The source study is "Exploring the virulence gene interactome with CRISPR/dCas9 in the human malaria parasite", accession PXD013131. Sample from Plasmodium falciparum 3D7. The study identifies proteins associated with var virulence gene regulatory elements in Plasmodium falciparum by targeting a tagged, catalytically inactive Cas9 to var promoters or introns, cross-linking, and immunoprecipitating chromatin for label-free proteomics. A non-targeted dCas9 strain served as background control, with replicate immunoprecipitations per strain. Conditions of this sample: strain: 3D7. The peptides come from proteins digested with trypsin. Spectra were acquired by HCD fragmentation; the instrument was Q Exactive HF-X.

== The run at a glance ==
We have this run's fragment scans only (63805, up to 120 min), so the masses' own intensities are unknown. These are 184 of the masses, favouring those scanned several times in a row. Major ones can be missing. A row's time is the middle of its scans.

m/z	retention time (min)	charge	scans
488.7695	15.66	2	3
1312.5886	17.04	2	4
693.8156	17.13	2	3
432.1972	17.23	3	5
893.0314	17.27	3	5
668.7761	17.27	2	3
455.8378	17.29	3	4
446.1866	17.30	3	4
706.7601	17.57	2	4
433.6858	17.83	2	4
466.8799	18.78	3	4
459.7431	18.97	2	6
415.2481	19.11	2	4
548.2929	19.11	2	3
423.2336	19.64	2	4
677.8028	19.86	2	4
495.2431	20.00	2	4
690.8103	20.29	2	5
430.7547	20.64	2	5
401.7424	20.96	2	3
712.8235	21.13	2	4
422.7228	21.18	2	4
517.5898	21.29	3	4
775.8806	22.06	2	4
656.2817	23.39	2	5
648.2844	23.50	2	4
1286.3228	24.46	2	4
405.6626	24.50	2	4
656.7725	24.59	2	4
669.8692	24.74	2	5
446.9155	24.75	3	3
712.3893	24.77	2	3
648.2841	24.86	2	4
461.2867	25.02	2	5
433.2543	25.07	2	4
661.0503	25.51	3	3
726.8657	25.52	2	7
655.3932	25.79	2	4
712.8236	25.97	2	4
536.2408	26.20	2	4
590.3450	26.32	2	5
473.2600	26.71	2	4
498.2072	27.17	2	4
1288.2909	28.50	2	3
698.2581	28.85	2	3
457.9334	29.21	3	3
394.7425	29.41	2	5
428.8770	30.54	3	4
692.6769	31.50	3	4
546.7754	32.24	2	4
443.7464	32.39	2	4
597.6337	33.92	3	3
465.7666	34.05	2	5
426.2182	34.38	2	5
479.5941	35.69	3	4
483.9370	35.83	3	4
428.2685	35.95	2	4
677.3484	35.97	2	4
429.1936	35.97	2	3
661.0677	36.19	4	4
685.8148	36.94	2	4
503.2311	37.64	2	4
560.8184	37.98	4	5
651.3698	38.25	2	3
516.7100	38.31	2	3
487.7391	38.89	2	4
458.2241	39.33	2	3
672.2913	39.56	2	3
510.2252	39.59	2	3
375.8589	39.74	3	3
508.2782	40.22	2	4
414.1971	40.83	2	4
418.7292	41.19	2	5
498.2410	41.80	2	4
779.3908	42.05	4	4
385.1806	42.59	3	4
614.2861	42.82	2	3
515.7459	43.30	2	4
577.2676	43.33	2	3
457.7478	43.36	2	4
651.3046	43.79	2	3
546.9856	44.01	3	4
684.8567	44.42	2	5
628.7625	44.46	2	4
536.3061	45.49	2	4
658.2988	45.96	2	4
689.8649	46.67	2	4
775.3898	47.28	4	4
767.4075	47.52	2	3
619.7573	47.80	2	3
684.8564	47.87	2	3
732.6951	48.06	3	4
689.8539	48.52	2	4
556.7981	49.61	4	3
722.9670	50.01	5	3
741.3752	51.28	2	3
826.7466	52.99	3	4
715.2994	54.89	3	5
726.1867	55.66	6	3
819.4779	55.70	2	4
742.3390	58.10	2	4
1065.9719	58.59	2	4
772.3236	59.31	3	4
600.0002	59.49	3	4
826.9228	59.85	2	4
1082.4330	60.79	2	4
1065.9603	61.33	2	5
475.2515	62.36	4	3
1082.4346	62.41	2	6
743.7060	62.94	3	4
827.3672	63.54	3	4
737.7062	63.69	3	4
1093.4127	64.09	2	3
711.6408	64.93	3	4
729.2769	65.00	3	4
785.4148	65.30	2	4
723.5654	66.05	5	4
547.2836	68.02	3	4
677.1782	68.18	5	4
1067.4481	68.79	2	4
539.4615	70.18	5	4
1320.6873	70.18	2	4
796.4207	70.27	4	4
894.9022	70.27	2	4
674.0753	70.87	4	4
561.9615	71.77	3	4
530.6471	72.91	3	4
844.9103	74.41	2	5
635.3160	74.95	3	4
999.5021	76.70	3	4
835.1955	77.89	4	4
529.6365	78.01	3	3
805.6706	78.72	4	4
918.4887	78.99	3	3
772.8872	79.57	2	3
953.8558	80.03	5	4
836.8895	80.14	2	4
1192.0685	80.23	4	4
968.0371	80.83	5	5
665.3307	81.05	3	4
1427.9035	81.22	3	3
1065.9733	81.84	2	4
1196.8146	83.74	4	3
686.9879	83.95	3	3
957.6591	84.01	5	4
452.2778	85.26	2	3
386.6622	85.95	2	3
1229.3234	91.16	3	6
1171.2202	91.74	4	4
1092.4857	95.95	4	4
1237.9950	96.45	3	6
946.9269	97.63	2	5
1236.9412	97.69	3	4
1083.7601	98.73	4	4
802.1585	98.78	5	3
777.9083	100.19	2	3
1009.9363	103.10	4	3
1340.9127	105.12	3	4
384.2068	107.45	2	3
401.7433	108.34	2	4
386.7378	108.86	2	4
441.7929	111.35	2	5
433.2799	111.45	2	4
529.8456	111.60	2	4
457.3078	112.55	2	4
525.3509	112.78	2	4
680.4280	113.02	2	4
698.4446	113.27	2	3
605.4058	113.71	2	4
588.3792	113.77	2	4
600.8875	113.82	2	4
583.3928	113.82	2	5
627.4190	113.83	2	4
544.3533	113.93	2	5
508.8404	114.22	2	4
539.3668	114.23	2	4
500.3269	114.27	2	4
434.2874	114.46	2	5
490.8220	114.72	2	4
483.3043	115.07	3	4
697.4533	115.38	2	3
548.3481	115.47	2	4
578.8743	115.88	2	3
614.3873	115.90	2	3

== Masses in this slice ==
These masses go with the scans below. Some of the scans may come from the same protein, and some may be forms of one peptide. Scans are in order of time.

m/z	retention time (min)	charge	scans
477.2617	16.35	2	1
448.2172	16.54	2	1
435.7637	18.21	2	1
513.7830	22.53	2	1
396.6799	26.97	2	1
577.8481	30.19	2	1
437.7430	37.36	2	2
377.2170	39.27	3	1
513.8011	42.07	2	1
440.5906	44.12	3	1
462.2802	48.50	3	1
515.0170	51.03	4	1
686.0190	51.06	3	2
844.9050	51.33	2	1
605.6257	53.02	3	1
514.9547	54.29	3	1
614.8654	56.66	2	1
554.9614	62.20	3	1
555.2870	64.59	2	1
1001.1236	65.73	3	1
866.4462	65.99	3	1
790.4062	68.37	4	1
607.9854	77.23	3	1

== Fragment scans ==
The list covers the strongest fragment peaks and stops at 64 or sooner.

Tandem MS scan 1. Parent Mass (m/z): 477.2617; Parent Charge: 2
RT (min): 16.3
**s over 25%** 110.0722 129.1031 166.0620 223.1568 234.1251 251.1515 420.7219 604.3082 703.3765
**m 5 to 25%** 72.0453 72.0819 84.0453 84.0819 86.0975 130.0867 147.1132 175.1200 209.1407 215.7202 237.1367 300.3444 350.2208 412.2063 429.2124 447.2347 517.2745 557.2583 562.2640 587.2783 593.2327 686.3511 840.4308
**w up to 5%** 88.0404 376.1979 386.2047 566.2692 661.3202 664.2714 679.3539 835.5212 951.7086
Annotated peaks:
147.1132	y1+
517.2745	y4+
604.3082	y5+
703.3765	y6+
840.4308	y7+
420.7219	y7++
251.1515	b2+
350.2208	b3+
679.3539	b6+
129.1031	y1-H2O+
130.0867	y1-NH3+
386.2047	y3-NH3+
587.2783	y5-NH3+
686.3511	y6-NH3+
412.2063	y7-NH3++
223.1568	a2+
209.1407	internal-HV-CO
237.1367	internal-HV
429.2124	internal-VSNQ
72.0819	Imm-V
84.0453	Imm-Q-NH3
84.0819	Imm-K-NH3
86.0975	Imm-L/I
110.0722	Imm-H
Rank 1: IHVSNQQK
Confidence: almost certain
Runners-up: nothing close

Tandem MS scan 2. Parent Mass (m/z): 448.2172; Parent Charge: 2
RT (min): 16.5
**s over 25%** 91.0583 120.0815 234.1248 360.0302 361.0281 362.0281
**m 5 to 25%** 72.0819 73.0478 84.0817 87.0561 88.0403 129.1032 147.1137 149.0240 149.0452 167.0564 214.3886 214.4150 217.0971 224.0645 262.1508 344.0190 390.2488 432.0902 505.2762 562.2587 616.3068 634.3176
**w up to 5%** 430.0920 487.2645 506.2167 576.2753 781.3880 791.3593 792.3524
Annotated peaks:
147.1137	y1+
390.2488	y3+
505.2762	y4+
634.3176	y5+
781.3880	y6+
129.1032	y1-H2O+
487.2645	y4-H2O+
616.3068	y5-H2O+
87.0561	a1+
234.1248	a2+
84.0817	Imm-K-NH3
88.0403	Imm-D
120.0815	Imm-F
Rank 1: NFEDSRK
Confidence: almost certain
Runners-up: nothing close

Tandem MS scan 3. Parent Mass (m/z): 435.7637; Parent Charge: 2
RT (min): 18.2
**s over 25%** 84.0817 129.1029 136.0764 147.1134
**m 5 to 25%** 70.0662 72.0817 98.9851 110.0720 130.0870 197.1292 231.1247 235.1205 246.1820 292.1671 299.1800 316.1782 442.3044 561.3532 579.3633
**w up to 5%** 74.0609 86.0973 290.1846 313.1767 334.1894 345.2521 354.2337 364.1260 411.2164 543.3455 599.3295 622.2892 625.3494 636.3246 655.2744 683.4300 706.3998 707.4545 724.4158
Annotated peaks: none made
Rank 1: no reliable match

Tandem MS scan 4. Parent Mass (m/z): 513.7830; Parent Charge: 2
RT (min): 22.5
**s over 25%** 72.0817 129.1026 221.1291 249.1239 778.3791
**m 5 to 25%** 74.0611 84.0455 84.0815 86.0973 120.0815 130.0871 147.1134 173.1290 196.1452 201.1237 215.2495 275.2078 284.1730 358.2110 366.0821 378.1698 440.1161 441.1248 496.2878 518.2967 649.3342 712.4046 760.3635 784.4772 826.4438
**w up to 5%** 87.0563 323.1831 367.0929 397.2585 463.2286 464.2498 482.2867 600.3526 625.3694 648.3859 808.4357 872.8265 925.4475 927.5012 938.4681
Annotated peaks:
147.1134	y1+
284.1730	y2+
397.2585	y3+
625.3694	y5+
712.4046	y6+
826.4438	y7+
927.5012	y8+
464.2498	y8++
201.1237	b2+
129.1026	y1-H2O+
130.0871	y1-NH3+
808.4357	y7-H2O+
173.1290	a2+
72.0817	Imm-V
74.0611	Imm-T
84.0815	Imm-K-NH3
86.0973	Imm-L/I
87.0563	Imm-N
Rank 1: VTNSDIIHK
Confidence: almost certain
Runners-up: nothing close

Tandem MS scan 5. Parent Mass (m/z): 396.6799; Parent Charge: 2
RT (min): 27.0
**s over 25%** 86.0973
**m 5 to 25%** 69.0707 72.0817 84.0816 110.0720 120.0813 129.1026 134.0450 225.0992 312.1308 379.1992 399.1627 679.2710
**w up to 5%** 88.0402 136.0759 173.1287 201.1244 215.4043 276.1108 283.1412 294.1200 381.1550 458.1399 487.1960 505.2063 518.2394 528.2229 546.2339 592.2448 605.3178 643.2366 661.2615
Annotated peaks:
134.0450	y1+
505.2063	y4+
592.2448	y5+
679.2710	y6+
201.1244	b2+
487.1960	y4-H2O+
661.2615	y6-H2O+
173.1287	a2+
225.0992	internal-SH
294.1200	internal-SSH-H2O
312.1308	internal-SSH
399.1627	internal-SSHS
86.0973	Imm-L/I
88.0402	Imm-D
110.0720	Imm-H
120.0813	Imm-F
Rank 1: ISSHSFD
Confidence: almost certain
Runners-up: nothing close

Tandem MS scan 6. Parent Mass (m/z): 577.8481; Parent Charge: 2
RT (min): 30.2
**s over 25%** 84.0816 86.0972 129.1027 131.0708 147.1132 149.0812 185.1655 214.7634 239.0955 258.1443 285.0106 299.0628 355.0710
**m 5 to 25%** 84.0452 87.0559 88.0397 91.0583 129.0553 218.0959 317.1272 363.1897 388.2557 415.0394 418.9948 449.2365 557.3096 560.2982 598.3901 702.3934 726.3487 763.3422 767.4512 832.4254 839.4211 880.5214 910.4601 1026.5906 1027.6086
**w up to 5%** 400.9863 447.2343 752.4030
Annotated peaks:
147.1132	y1+
388.2557	y3+
598.3901	y5+
1026.5906	y9+
557.3096	b5+
767.4512	b7+
880.5214	b8+
129.1027	y1-H2O+
258.1443	y2-NH3+
84.0452	Imm-Q-NH3
84.0816	Imm-K-NH3
86.0972	Imm-L/I
87.0559	Imm-N
Rank 1: KSNNLPLIQK
Confidence: almost certain
Runners-up: nothing close
Probable co-eluting peptide: NMALYNNSTK, 2+, precursor 578.28. Ions: b3+ 317.1272, y4+ 449.2365, y7+ 839.4211, y8+ 910.4601

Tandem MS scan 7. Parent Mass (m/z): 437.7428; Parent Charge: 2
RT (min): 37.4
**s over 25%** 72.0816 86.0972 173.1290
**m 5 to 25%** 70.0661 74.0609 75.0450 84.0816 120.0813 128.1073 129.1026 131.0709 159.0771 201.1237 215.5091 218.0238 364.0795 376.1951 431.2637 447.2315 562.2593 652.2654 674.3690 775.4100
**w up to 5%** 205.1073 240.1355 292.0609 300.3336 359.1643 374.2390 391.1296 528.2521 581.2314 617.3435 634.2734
Annotated peaks:
374.2390	y3+
431.2637	y4+
617.3435	y5+
129.1026	y1-H2O+
240.1355	b2-H2O+
84.0816	Imm-K-NH3
86.0972	Imm-L/I
Rank 1: KEWGNIK
Confidence: highly likely
Runners-up: nothing close

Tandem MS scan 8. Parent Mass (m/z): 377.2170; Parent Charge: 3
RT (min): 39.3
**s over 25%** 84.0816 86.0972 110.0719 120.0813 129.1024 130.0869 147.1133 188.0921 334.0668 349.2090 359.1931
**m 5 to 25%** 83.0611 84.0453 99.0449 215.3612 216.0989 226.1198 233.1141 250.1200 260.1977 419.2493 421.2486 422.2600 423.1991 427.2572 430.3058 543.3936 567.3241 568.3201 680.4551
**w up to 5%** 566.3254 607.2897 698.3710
Annotated peaks:
147.1133	y1+
260.1977	y2+
430.3058	y4+
543.3936	y5+
680.4551	y6+
422.2600	y7++
129.1024	y1-H2O+
130.0869	y1-NH3+
84.0816	Imm-K-NH3
86.0972	Imm-L/I
110.0719	Imm-H
Rank 1: ATNYHLGLLK
Confidence: almost certain
Runners-up: nothing close

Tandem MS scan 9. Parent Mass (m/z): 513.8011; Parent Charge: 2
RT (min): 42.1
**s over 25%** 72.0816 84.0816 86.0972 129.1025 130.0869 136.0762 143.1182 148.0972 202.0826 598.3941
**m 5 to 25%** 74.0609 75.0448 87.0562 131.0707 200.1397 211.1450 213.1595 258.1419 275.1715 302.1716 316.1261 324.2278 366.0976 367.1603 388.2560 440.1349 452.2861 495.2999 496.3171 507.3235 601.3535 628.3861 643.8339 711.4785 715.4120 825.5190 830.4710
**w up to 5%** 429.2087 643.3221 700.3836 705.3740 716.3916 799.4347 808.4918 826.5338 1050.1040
Compared with scan 6, the neutral mass is about 128.09 Da lighter. The peaks in common include scan 6's y3+ and y5+. Moved by the same mass: that scan's b5+ to 429.2087 (b4+ here).
Annotated peaks:
275.1715	y2+
388.2560	y3+
598.3941	y5+
711.4785	y6+
825.5190	y7+
202.0826	b2+
316.1261	b3+
429.2087	b4+
129.1025	y1-H2O+
130.0869	y1-NH3+
258.1419	y2-NH3+
808.4918	y7-NH3+
211.1450	internal-LP
324.2278	internal-LPL
452.2861	internal-PLIQ
84.0816	Imm-K-NH3
86.0972	Imm-L/I
87.0562	Imm-N
Rank 1: SNNLPLIQK
Confidence: almost certain
Runners-up: nothing close

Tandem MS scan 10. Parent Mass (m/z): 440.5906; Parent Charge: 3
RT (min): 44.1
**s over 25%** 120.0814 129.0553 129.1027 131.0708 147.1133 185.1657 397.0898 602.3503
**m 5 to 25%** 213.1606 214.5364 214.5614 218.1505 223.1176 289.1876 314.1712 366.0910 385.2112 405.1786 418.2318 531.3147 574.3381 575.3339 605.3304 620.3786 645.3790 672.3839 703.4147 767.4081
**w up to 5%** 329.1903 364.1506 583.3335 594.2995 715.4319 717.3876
Annotated peaks:
147.1133	y1+
218.1505	y2+
289.1876	y3+
418.2318	y4+
531.3147	y5+
602.3503	y6+
715.4319	y7+
605.3304	b5+
129.1027	y1-H2O+
314.1712	internal-AIE
364.1506	internal-EYA
385.2112	internal-AIEA
Rank 1: LKEYALAIEAAK
Confidence: almost certain
Runners-up: nothing close

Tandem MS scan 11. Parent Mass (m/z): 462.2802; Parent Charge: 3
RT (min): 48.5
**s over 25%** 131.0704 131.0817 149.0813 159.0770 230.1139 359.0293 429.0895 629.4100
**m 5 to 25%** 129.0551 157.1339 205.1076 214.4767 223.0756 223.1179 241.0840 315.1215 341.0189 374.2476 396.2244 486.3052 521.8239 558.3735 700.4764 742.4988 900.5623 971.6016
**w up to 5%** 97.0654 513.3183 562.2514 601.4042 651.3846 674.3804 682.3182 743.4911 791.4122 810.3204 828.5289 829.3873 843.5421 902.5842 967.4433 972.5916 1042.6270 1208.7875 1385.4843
Annotated peaks:
374.2476	y3+
558.3735	y5+
629.4100	y6+
742.4988	y7+
843.5421	y8+
900.5623	y9+
971.6016	y10+
486.3052	y10++
1042.6270	y11+
521.8239	y11++
159.0770	b2+
230.1139	b3+
396.2244	b5-H2O+
131.0817	a2+
Rank 1: SAALAAGTIAAIAKR
Confidence: almost certain
Runners-up: nothing close

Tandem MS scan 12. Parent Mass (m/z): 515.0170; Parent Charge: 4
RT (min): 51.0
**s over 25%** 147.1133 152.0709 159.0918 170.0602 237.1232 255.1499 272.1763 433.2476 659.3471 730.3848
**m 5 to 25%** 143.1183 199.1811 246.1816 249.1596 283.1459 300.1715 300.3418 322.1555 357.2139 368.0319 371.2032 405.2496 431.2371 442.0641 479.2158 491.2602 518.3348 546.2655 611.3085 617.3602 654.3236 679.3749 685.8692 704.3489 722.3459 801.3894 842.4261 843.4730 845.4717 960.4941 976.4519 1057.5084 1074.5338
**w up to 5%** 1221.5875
Annotated peaks:
147.1133	y1+
246.1816	y2+
617.3602	y5+
845.4717	y7+
960.4941	y8+
1074.5338	y9+
1221.5875	y10+
611.3085	y10++
704.3489	y12++
405.2496	b3+
518.3348	b4+
357.2139	y3-H2O+
1057.5084	y9-NH3+
654.3236	b11-NH3++
Rank 1: IKYIMGEFNDLDNKEVK picked at isotope +1
Confidence: almost certain
Runners-up: nothing close

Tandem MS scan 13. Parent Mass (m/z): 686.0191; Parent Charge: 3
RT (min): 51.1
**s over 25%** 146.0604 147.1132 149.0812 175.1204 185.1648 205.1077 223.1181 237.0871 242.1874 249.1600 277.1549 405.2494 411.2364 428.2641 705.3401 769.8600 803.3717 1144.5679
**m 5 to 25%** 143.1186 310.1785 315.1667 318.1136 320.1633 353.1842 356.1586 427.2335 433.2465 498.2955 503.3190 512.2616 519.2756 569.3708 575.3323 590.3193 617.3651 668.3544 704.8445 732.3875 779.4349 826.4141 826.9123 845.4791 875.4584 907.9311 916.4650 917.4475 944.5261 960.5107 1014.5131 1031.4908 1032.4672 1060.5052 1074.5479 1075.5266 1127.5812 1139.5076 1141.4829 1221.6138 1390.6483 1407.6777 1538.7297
Annotated peaks:
147.1132	y1+
503.3190	y4+
617.3651	y5+
732.3875	y6+
845.4791	y7+
960.5107	y8+
1074.5479	y9+
1221.6138	y10+
1407.6777	y12+
1538.7297	y13+
769.8600	y13++
826.4141	y14++
907.9311	y15++
242.1874	b2+
405.2494	b3+
1390.6483	y12-NH3+
318.1136	internal-MGE
826.9123	y14++ isotope
Rank 1: IKYIMGEFNDLDNKEVK
Confidence: almost certain
Runners-up: nothing close

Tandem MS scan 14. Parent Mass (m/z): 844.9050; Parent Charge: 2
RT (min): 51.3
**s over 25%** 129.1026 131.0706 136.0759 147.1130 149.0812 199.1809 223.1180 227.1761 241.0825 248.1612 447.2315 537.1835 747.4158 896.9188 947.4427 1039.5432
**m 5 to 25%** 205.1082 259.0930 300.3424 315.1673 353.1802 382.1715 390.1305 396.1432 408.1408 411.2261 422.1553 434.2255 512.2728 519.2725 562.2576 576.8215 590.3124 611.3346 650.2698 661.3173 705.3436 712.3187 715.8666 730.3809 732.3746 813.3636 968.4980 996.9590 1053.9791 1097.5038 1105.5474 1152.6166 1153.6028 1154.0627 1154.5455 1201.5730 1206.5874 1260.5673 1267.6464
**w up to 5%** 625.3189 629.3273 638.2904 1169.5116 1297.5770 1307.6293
Annotated peaks:
147.1130	y1+
248.1612	y2+
411.2261	y3+
512.2728	y4+
611.3346	y5+
968.4980	y8+
1039.5432	y9+
1152.6166	y10+
576.8215	y10++
1267.6464	y11+
715.8666	y12++
259.0930	b2+
422.1553	b3+
537.1835	b4+
650.2698	b5+
129.1026	y1-H2O+
625.3189	y11-H2O++
241.0825	b2-H2O+
1260.5673	b11-H2O+
712.3187	b12-H2O++
390.1305	internal-EYD-H2O
408.1408	internal-EYD
136.0759	Imm-Y
Rank 1: (+42.01)-SEYDIAKNDVTYTK
Confidence: almost certain
Runners-up: nothing close

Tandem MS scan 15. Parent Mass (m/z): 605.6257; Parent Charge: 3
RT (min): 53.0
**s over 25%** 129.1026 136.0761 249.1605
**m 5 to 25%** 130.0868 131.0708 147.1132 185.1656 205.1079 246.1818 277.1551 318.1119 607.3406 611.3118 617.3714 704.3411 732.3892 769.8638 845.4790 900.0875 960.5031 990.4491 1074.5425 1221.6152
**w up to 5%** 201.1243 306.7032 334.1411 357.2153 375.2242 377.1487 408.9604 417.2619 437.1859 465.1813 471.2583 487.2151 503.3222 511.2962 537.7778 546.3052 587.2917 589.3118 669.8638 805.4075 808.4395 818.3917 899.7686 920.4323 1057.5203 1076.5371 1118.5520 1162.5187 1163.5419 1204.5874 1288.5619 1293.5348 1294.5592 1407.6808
Against scan 13, this peptide measures about 241.18 Da lighter. Shared peaks include scan 13's y5+, y6+, y7+, y8+, y9+, y10+, y12+ and y13++.
Annotated peaks:
147.1132	y1+
246.1818	y2+
375.2242	y3+
503.3222	y4+
617.3714	y5+
732.3892	y6+
845.4790	y7+
960.5031	y8+
1074.5425	y9+
537.7778	y9++
1221.6152	y10+
611.3118	y10++
1407.6808	y12+
704.3411	y12++
769.8638	y13++
277.1551	b2+
129.1026	y1-H2O+
130.0868	y1-NH3+
357.2153	y3-H2O+
1057.5203	y9-NH3+
1204.5874	y10-NH3+
1294.5592	b11-H2O+
249.1605	a2+
318.1119	internal-MGE
334.1411	internal-GEF
377.1487	internal-FND
465.1813	internal-MGEF
471.2583	internal-LDNK
487.2151	internal-DNKE
136.0761	Imm-Y
Rank 1: YIMGEFNDLDNKEVK
Confidence: almost certain
Runners-up: nothing close

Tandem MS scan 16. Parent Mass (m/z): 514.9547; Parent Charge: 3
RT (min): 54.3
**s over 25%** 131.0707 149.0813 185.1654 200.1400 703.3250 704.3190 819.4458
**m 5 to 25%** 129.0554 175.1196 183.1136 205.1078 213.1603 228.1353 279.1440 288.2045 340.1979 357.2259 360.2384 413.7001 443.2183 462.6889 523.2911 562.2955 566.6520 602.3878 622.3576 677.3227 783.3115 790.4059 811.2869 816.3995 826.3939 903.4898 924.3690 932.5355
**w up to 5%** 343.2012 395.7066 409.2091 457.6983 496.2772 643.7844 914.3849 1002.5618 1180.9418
Annotated peaks:
175.1196	y1+
360.2384	y3+
562.2955	y5+
677.3227	y6+
790.4059	y7+
395.7066	y7++
903.4898	y8+
1002.5618	y9+
523.2911	b5-H2O+
622.3576	b6-H2O+
343.2012	a3+
Rank 1: QLEGIVILDSDGKR
Confidence: almost certain
Runners-up: nothing close

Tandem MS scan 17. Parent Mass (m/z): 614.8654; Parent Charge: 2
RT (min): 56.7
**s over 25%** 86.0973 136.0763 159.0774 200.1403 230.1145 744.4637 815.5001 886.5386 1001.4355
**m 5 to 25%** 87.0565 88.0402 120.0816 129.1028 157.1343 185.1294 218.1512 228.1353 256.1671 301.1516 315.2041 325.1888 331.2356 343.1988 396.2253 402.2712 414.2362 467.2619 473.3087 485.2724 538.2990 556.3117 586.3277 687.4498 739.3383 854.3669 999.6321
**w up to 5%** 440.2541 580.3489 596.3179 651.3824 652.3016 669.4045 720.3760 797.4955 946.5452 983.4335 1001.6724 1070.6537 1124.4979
Compared with scan 11, the neutral mass is about 156.10 Da lighter. Recurring here: scan 11's b2+ and b3+. Moved by the same mass: that scan's y3+ to 218.1512 (y2+ here), y5+ to 402.2712 (y4+ here), y6+ to 473.3087 (y5+ here), y8+ to 687.4498 (y7+ here), y9+ to 744.4637 (y8+ here).
Annotated peaks:
218.1512	y2+
331.2356	y3+
402.2712	y4+
473.3087	y5+
687.4498	y7+
744.4637	y8+
815.5001	y9+
886.5386	y10+
999.6321	y11+
1070.6537	y12+
159.0774	b2+
230.1145	b3+
343.1988	b4+
414.2362	b5+
485.2724	b6+
129.1028	y1-H2O+
200.1403	y2-H2O+
797.4955	y9-H2O+
325.1888	b4-H2O+
396.2253	b5-H2O+
467.2619	b6-H2O+
315.2041	a4+
157.1343	internal-AL-CO
185.1294	internal-AL
256.1671	internal-AAL
301.1516	internal-AAGT
86.0973	Imm-L/I
Rank 1: SAALAAGTIAAIAK
Confidence: almost certain
Runners-up: nothing close

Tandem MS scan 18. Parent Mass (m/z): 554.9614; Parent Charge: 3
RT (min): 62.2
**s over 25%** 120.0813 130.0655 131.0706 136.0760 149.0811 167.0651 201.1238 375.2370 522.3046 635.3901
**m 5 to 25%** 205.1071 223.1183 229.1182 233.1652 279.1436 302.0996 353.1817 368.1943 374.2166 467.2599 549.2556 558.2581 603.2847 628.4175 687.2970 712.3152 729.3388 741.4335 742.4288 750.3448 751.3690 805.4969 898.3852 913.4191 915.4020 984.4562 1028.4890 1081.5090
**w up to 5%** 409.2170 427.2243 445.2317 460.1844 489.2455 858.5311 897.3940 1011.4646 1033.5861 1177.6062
Annotated peaks:
375.2370	y3+
522.3046	y4+
635.3901	y5+
805.4969	y7+
1177.6062	y10+
229.1182	b2+
729.3388	b6+
915.4020	b8+
1028.4890	b9+
712.3152	b6-NH3+
897.3940	b8-H2O+
898.3852	b8-NH3+
1011.4646	b9-NH3+
201.1238	a2+
120.0813	Imm-F
Rank 1: DLEKNEEGILFVTR
Confidence: almost certain
Runners-up: nothing close
Probable co-eluting peptide: NAVVTVPAYFNDAQR, 3+, precursor 555.62. Ions: y3+ 374.2166, y5+ 603.2847, y7+ 913.4191, y8+ 984.4562, y9+ 1081.5090

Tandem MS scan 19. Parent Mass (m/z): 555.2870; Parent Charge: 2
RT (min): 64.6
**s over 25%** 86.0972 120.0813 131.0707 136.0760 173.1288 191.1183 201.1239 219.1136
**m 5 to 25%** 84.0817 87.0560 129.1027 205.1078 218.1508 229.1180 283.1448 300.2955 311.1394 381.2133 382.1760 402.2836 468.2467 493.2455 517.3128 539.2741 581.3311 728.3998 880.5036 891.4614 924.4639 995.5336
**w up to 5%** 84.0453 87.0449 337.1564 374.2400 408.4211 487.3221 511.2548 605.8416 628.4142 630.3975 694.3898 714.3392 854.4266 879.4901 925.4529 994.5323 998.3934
Annotated peaks:
218.1508	y2+
381.2133	y3+
468.2467	y4+
581.3311	y5+
728.3998	y6+
891.4614	y7+
219.1136	b2+
382.1760	b3+
129.1027	y1-H2O+
201.1239	y2-NH3+
511.2548	y8-NH3++
191.1183	a2+
283.1448	internal-FY-CO
311.1394	internal-FY
84.0817	Imm-K-NH3
86.0972	Imm-L/I
120.0813	Imm-F
136.0760	Imm-Y
Rank 1: AFYFISYAK
Confidence: almost certain
Runners-up: nothing close

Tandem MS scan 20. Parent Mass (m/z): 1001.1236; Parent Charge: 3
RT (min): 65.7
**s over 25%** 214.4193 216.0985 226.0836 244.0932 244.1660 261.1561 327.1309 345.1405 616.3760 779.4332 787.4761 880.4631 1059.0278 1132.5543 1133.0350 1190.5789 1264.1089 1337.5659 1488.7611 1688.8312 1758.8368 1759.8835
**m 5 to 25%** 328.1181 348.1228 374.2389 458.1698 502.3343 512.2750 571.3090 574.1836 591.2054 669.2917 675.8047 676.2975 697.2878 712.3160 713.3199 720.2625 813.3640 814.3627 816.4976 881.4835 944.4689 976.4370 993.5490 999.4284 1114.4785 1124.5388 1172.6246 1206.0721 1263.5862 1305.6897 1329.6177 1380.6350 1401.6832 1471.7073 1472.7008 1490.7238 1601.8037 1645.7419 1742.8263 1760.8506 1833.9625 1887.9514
Annotated peaks:
261.1561	y2+
374.2389	y3+
502.3343	y4+
616.3760	y5+
816.4976	y7+
1172.6246	y10+
1401.6832	y12+
1488.7611	y13+
1601.8037	y14+
1688.8312	y15+
1759.8835	y16+
880.4631	y16++
1887.9514	y18+
944.4689	y18++
1059.0278	y20++
1132.5543	y21++
1206.0721	y22++
1263.5862	y23++
244.0932	b2+
345.1405	b3+
591.2054	b5+
1471.7073	y13-NH3+
226.0836	b2-H2O+
327.1309	b3-H2O+
328.1181	b3-NH3+
458.1698	b4-H2O+
574.1836	b5-NH3+
720.2625	b6-H2O+
216.0985	a2+
348.1228	internal-TMD
1472.7008	y13-NH3+ isotope
Rank 1: NETMDFFNDGAASISNDQNNSINKLNK
Confidence: almost certain
Runners-up: nothing close

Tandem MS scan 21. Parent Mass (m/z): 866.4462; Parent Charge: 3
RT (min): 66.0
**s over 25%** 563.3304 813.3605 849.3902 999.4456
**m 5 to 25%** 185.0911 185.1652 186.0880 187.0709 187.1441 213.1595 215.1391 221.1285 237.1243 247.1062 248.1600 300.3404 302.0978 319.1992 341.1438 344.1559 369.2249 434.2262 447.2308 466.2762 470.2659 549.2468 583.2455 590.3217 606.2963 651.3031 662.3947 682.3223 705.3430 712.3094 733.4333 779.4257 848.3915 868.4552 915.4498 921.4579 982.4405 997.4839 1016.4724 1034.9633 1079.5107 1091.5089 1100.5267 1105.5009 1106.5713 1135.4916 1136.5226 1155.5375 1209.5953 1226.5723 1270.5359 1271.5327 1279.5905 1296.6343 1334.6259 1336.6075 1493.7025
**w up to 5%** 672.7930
Annotated peaks: none made
Rank 1: not identified

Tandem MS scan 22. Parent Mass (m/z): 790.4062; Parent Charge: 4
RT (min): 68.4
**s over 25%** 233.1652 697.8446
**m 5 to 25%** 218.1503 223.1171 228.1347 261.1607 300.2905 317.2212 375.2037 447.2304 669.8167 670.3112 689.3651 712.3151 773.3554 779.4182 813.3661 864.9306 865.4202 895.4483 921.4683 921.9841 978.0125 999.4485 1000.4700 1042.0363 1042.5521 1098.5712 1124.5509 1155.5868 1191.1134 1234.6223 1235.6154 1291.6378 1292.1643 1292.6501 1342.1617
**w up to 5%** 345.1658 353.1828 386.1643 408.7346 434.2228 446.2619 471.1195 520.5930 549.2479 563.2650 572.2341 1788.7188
Annotated peaks:
218.1503	y2+
317.2212	y3+
446.2619	y4+
1124.5509	y9+
864.9306	y14++
921.4683	y15++
978.0125	y16++
1042.0363	y17++
1098.5712	y18++
1155.5868	y19++
1191.1134	y20++
1234.6223	y21++
1291.6378	y22++
1342.1617	y23++
261.1607	b2+
375.2037	b3+
233.1652	a2+
228.1347	internal-IN
Rank 1: FINTTNSANLQLIGDRLYKEEEYEVAK
Confidence: almost certain
Runners-up: nothing close

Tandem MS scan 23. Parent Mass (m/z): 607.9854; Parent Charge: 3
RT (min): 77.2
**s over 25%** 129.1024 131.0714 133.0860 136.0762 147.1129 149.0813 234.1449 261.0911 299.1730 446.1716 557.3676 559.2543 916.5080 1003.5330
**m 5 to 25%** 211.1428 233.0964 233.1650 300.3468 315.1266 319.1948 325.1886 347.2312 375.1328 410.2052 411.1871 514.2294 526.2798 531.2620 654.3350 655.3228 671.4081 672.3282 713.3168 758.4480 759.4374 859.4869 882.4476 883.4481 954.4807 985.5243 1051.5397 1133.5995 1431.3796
Annotated peaks:
147.1129	y1+
234.1449	y2+
347.2312	y3+
557.3676	y5+
671.4081	y6+
758.4480	y7+
859.4869	y8+
916.5080	y9+
1003.5330	y10+
261.0911	b2+
375.1328	b3+
446.1716	b4+
559.2543	b5+
672.3282	b6+
129.1024	y1-H2O+
985.5243	y10-H2O+
1133.5995	y11-NH3+
654.3350	b6-H2O+
233.0964	a2+
531.2620	a5+
211.1428	internal-PL
299.1730	internal-NAI
325.1886	internal-NPL
Rank 1: MENAILFSGTSNPLLSK
Confidence: almost certain
Runners-up: nothing close

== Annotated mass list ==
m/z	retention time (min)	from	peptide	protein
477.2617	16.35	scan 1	IHVSNQQK	Eukaryotic translation initiation factor 3 subunit L (C6KSW5)
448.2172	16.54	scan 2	NFEDSRK	HK
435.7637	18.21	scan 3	no label	-
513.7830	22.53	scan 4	VTNSDIIHK	Clathrin heavy chain (Q8I5L6)
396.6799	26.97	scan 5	ISSHSFD	Autophagy-related protein 18 (Q8IJR6)
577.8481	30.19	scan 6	KSNNLPLIQK	Clathrin heavy chain (Q8I5L6)
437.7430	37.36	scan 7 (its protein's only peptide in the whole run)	KEWGNIK	EMP1 protein (A0A5P1A0G0) (rests on one peptide)
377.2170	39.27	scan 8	ATNYHLGLLK	Ribosome-interacting GTPase 1, putative (A0A5K1K870)
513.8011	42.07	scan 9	SNNLPLIQK	Clathrin heavy chain (Q8I5L6)
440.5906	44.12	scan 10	LKEYALAIEAAK	Clathrin heavy chain (Q8I5L6)
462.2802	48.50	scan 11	SAALAAGTIAAIAKR	a variant or close relative of HK
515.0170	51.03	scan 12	IKYIMGEFNDLDNKEVK picked at isotope +1	HK
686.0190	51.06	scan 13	IKYIMGEFNDLDNKEVK	HK
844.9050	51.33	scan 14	(+42.01)-SEYDIAKNDVTYTK	HK
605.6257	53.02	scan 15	YIMGEFNDLDNKEVK	HK
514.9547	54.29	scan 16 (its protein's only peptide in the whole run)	QLEGIVILDSDGKR	Coatomer subunit zeta (Q8I1T3) (rests on one peptide)
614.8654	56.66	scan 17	SAALAAGTIAAIAK	a variant or close relative of HK
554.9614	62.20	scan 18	DLEKNEEGILFVTR	Eukaryotic translation initiation factor 3 subunit L (C6KSW5)
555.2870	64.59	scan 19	AFYFISYAK	Eukaryotic translation initiation factor 3 subunit L (C6KSW5)
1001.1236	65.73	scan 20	NETMDFFNDGAASISNDQNNSINKLNK	Clathrin heavy chain (Q8I5L6)
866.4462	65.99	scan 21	no label	-
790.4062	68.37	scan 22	FINTTNSANLQLIGDRLYKEEEYEVAK	Clathrin heavy chain (Q8I5L6)
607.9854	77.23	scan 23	MENAILFSGTSNPLLSK	ribose-phosphate diphosphokinase (Q8IE67)

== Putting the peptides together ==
- Scans 1, 18 and 19: 3 peptides of Eukaryotic translation initiation factor 3 subunit L (PF3D7_0612100, C6KSW5). These scans cover residues 166-179, 310-317 and 428-436 of its 656 residues.
- Scans 2, 11, 12, 13, 14, 15 and 17: 6 peptides of Hexokinase (HK, Q02155) or of its close relatives.
- Scans 4, 6, 9, 10, 20 and 22: 6 peptides of Clathrin heavy chain (PF3D7_1219100, Q8I5L6). These scans cover residues 615-641, 1510-1536, 1555-1566, 1719-1727 and 1762-1771 of its 1997 residues.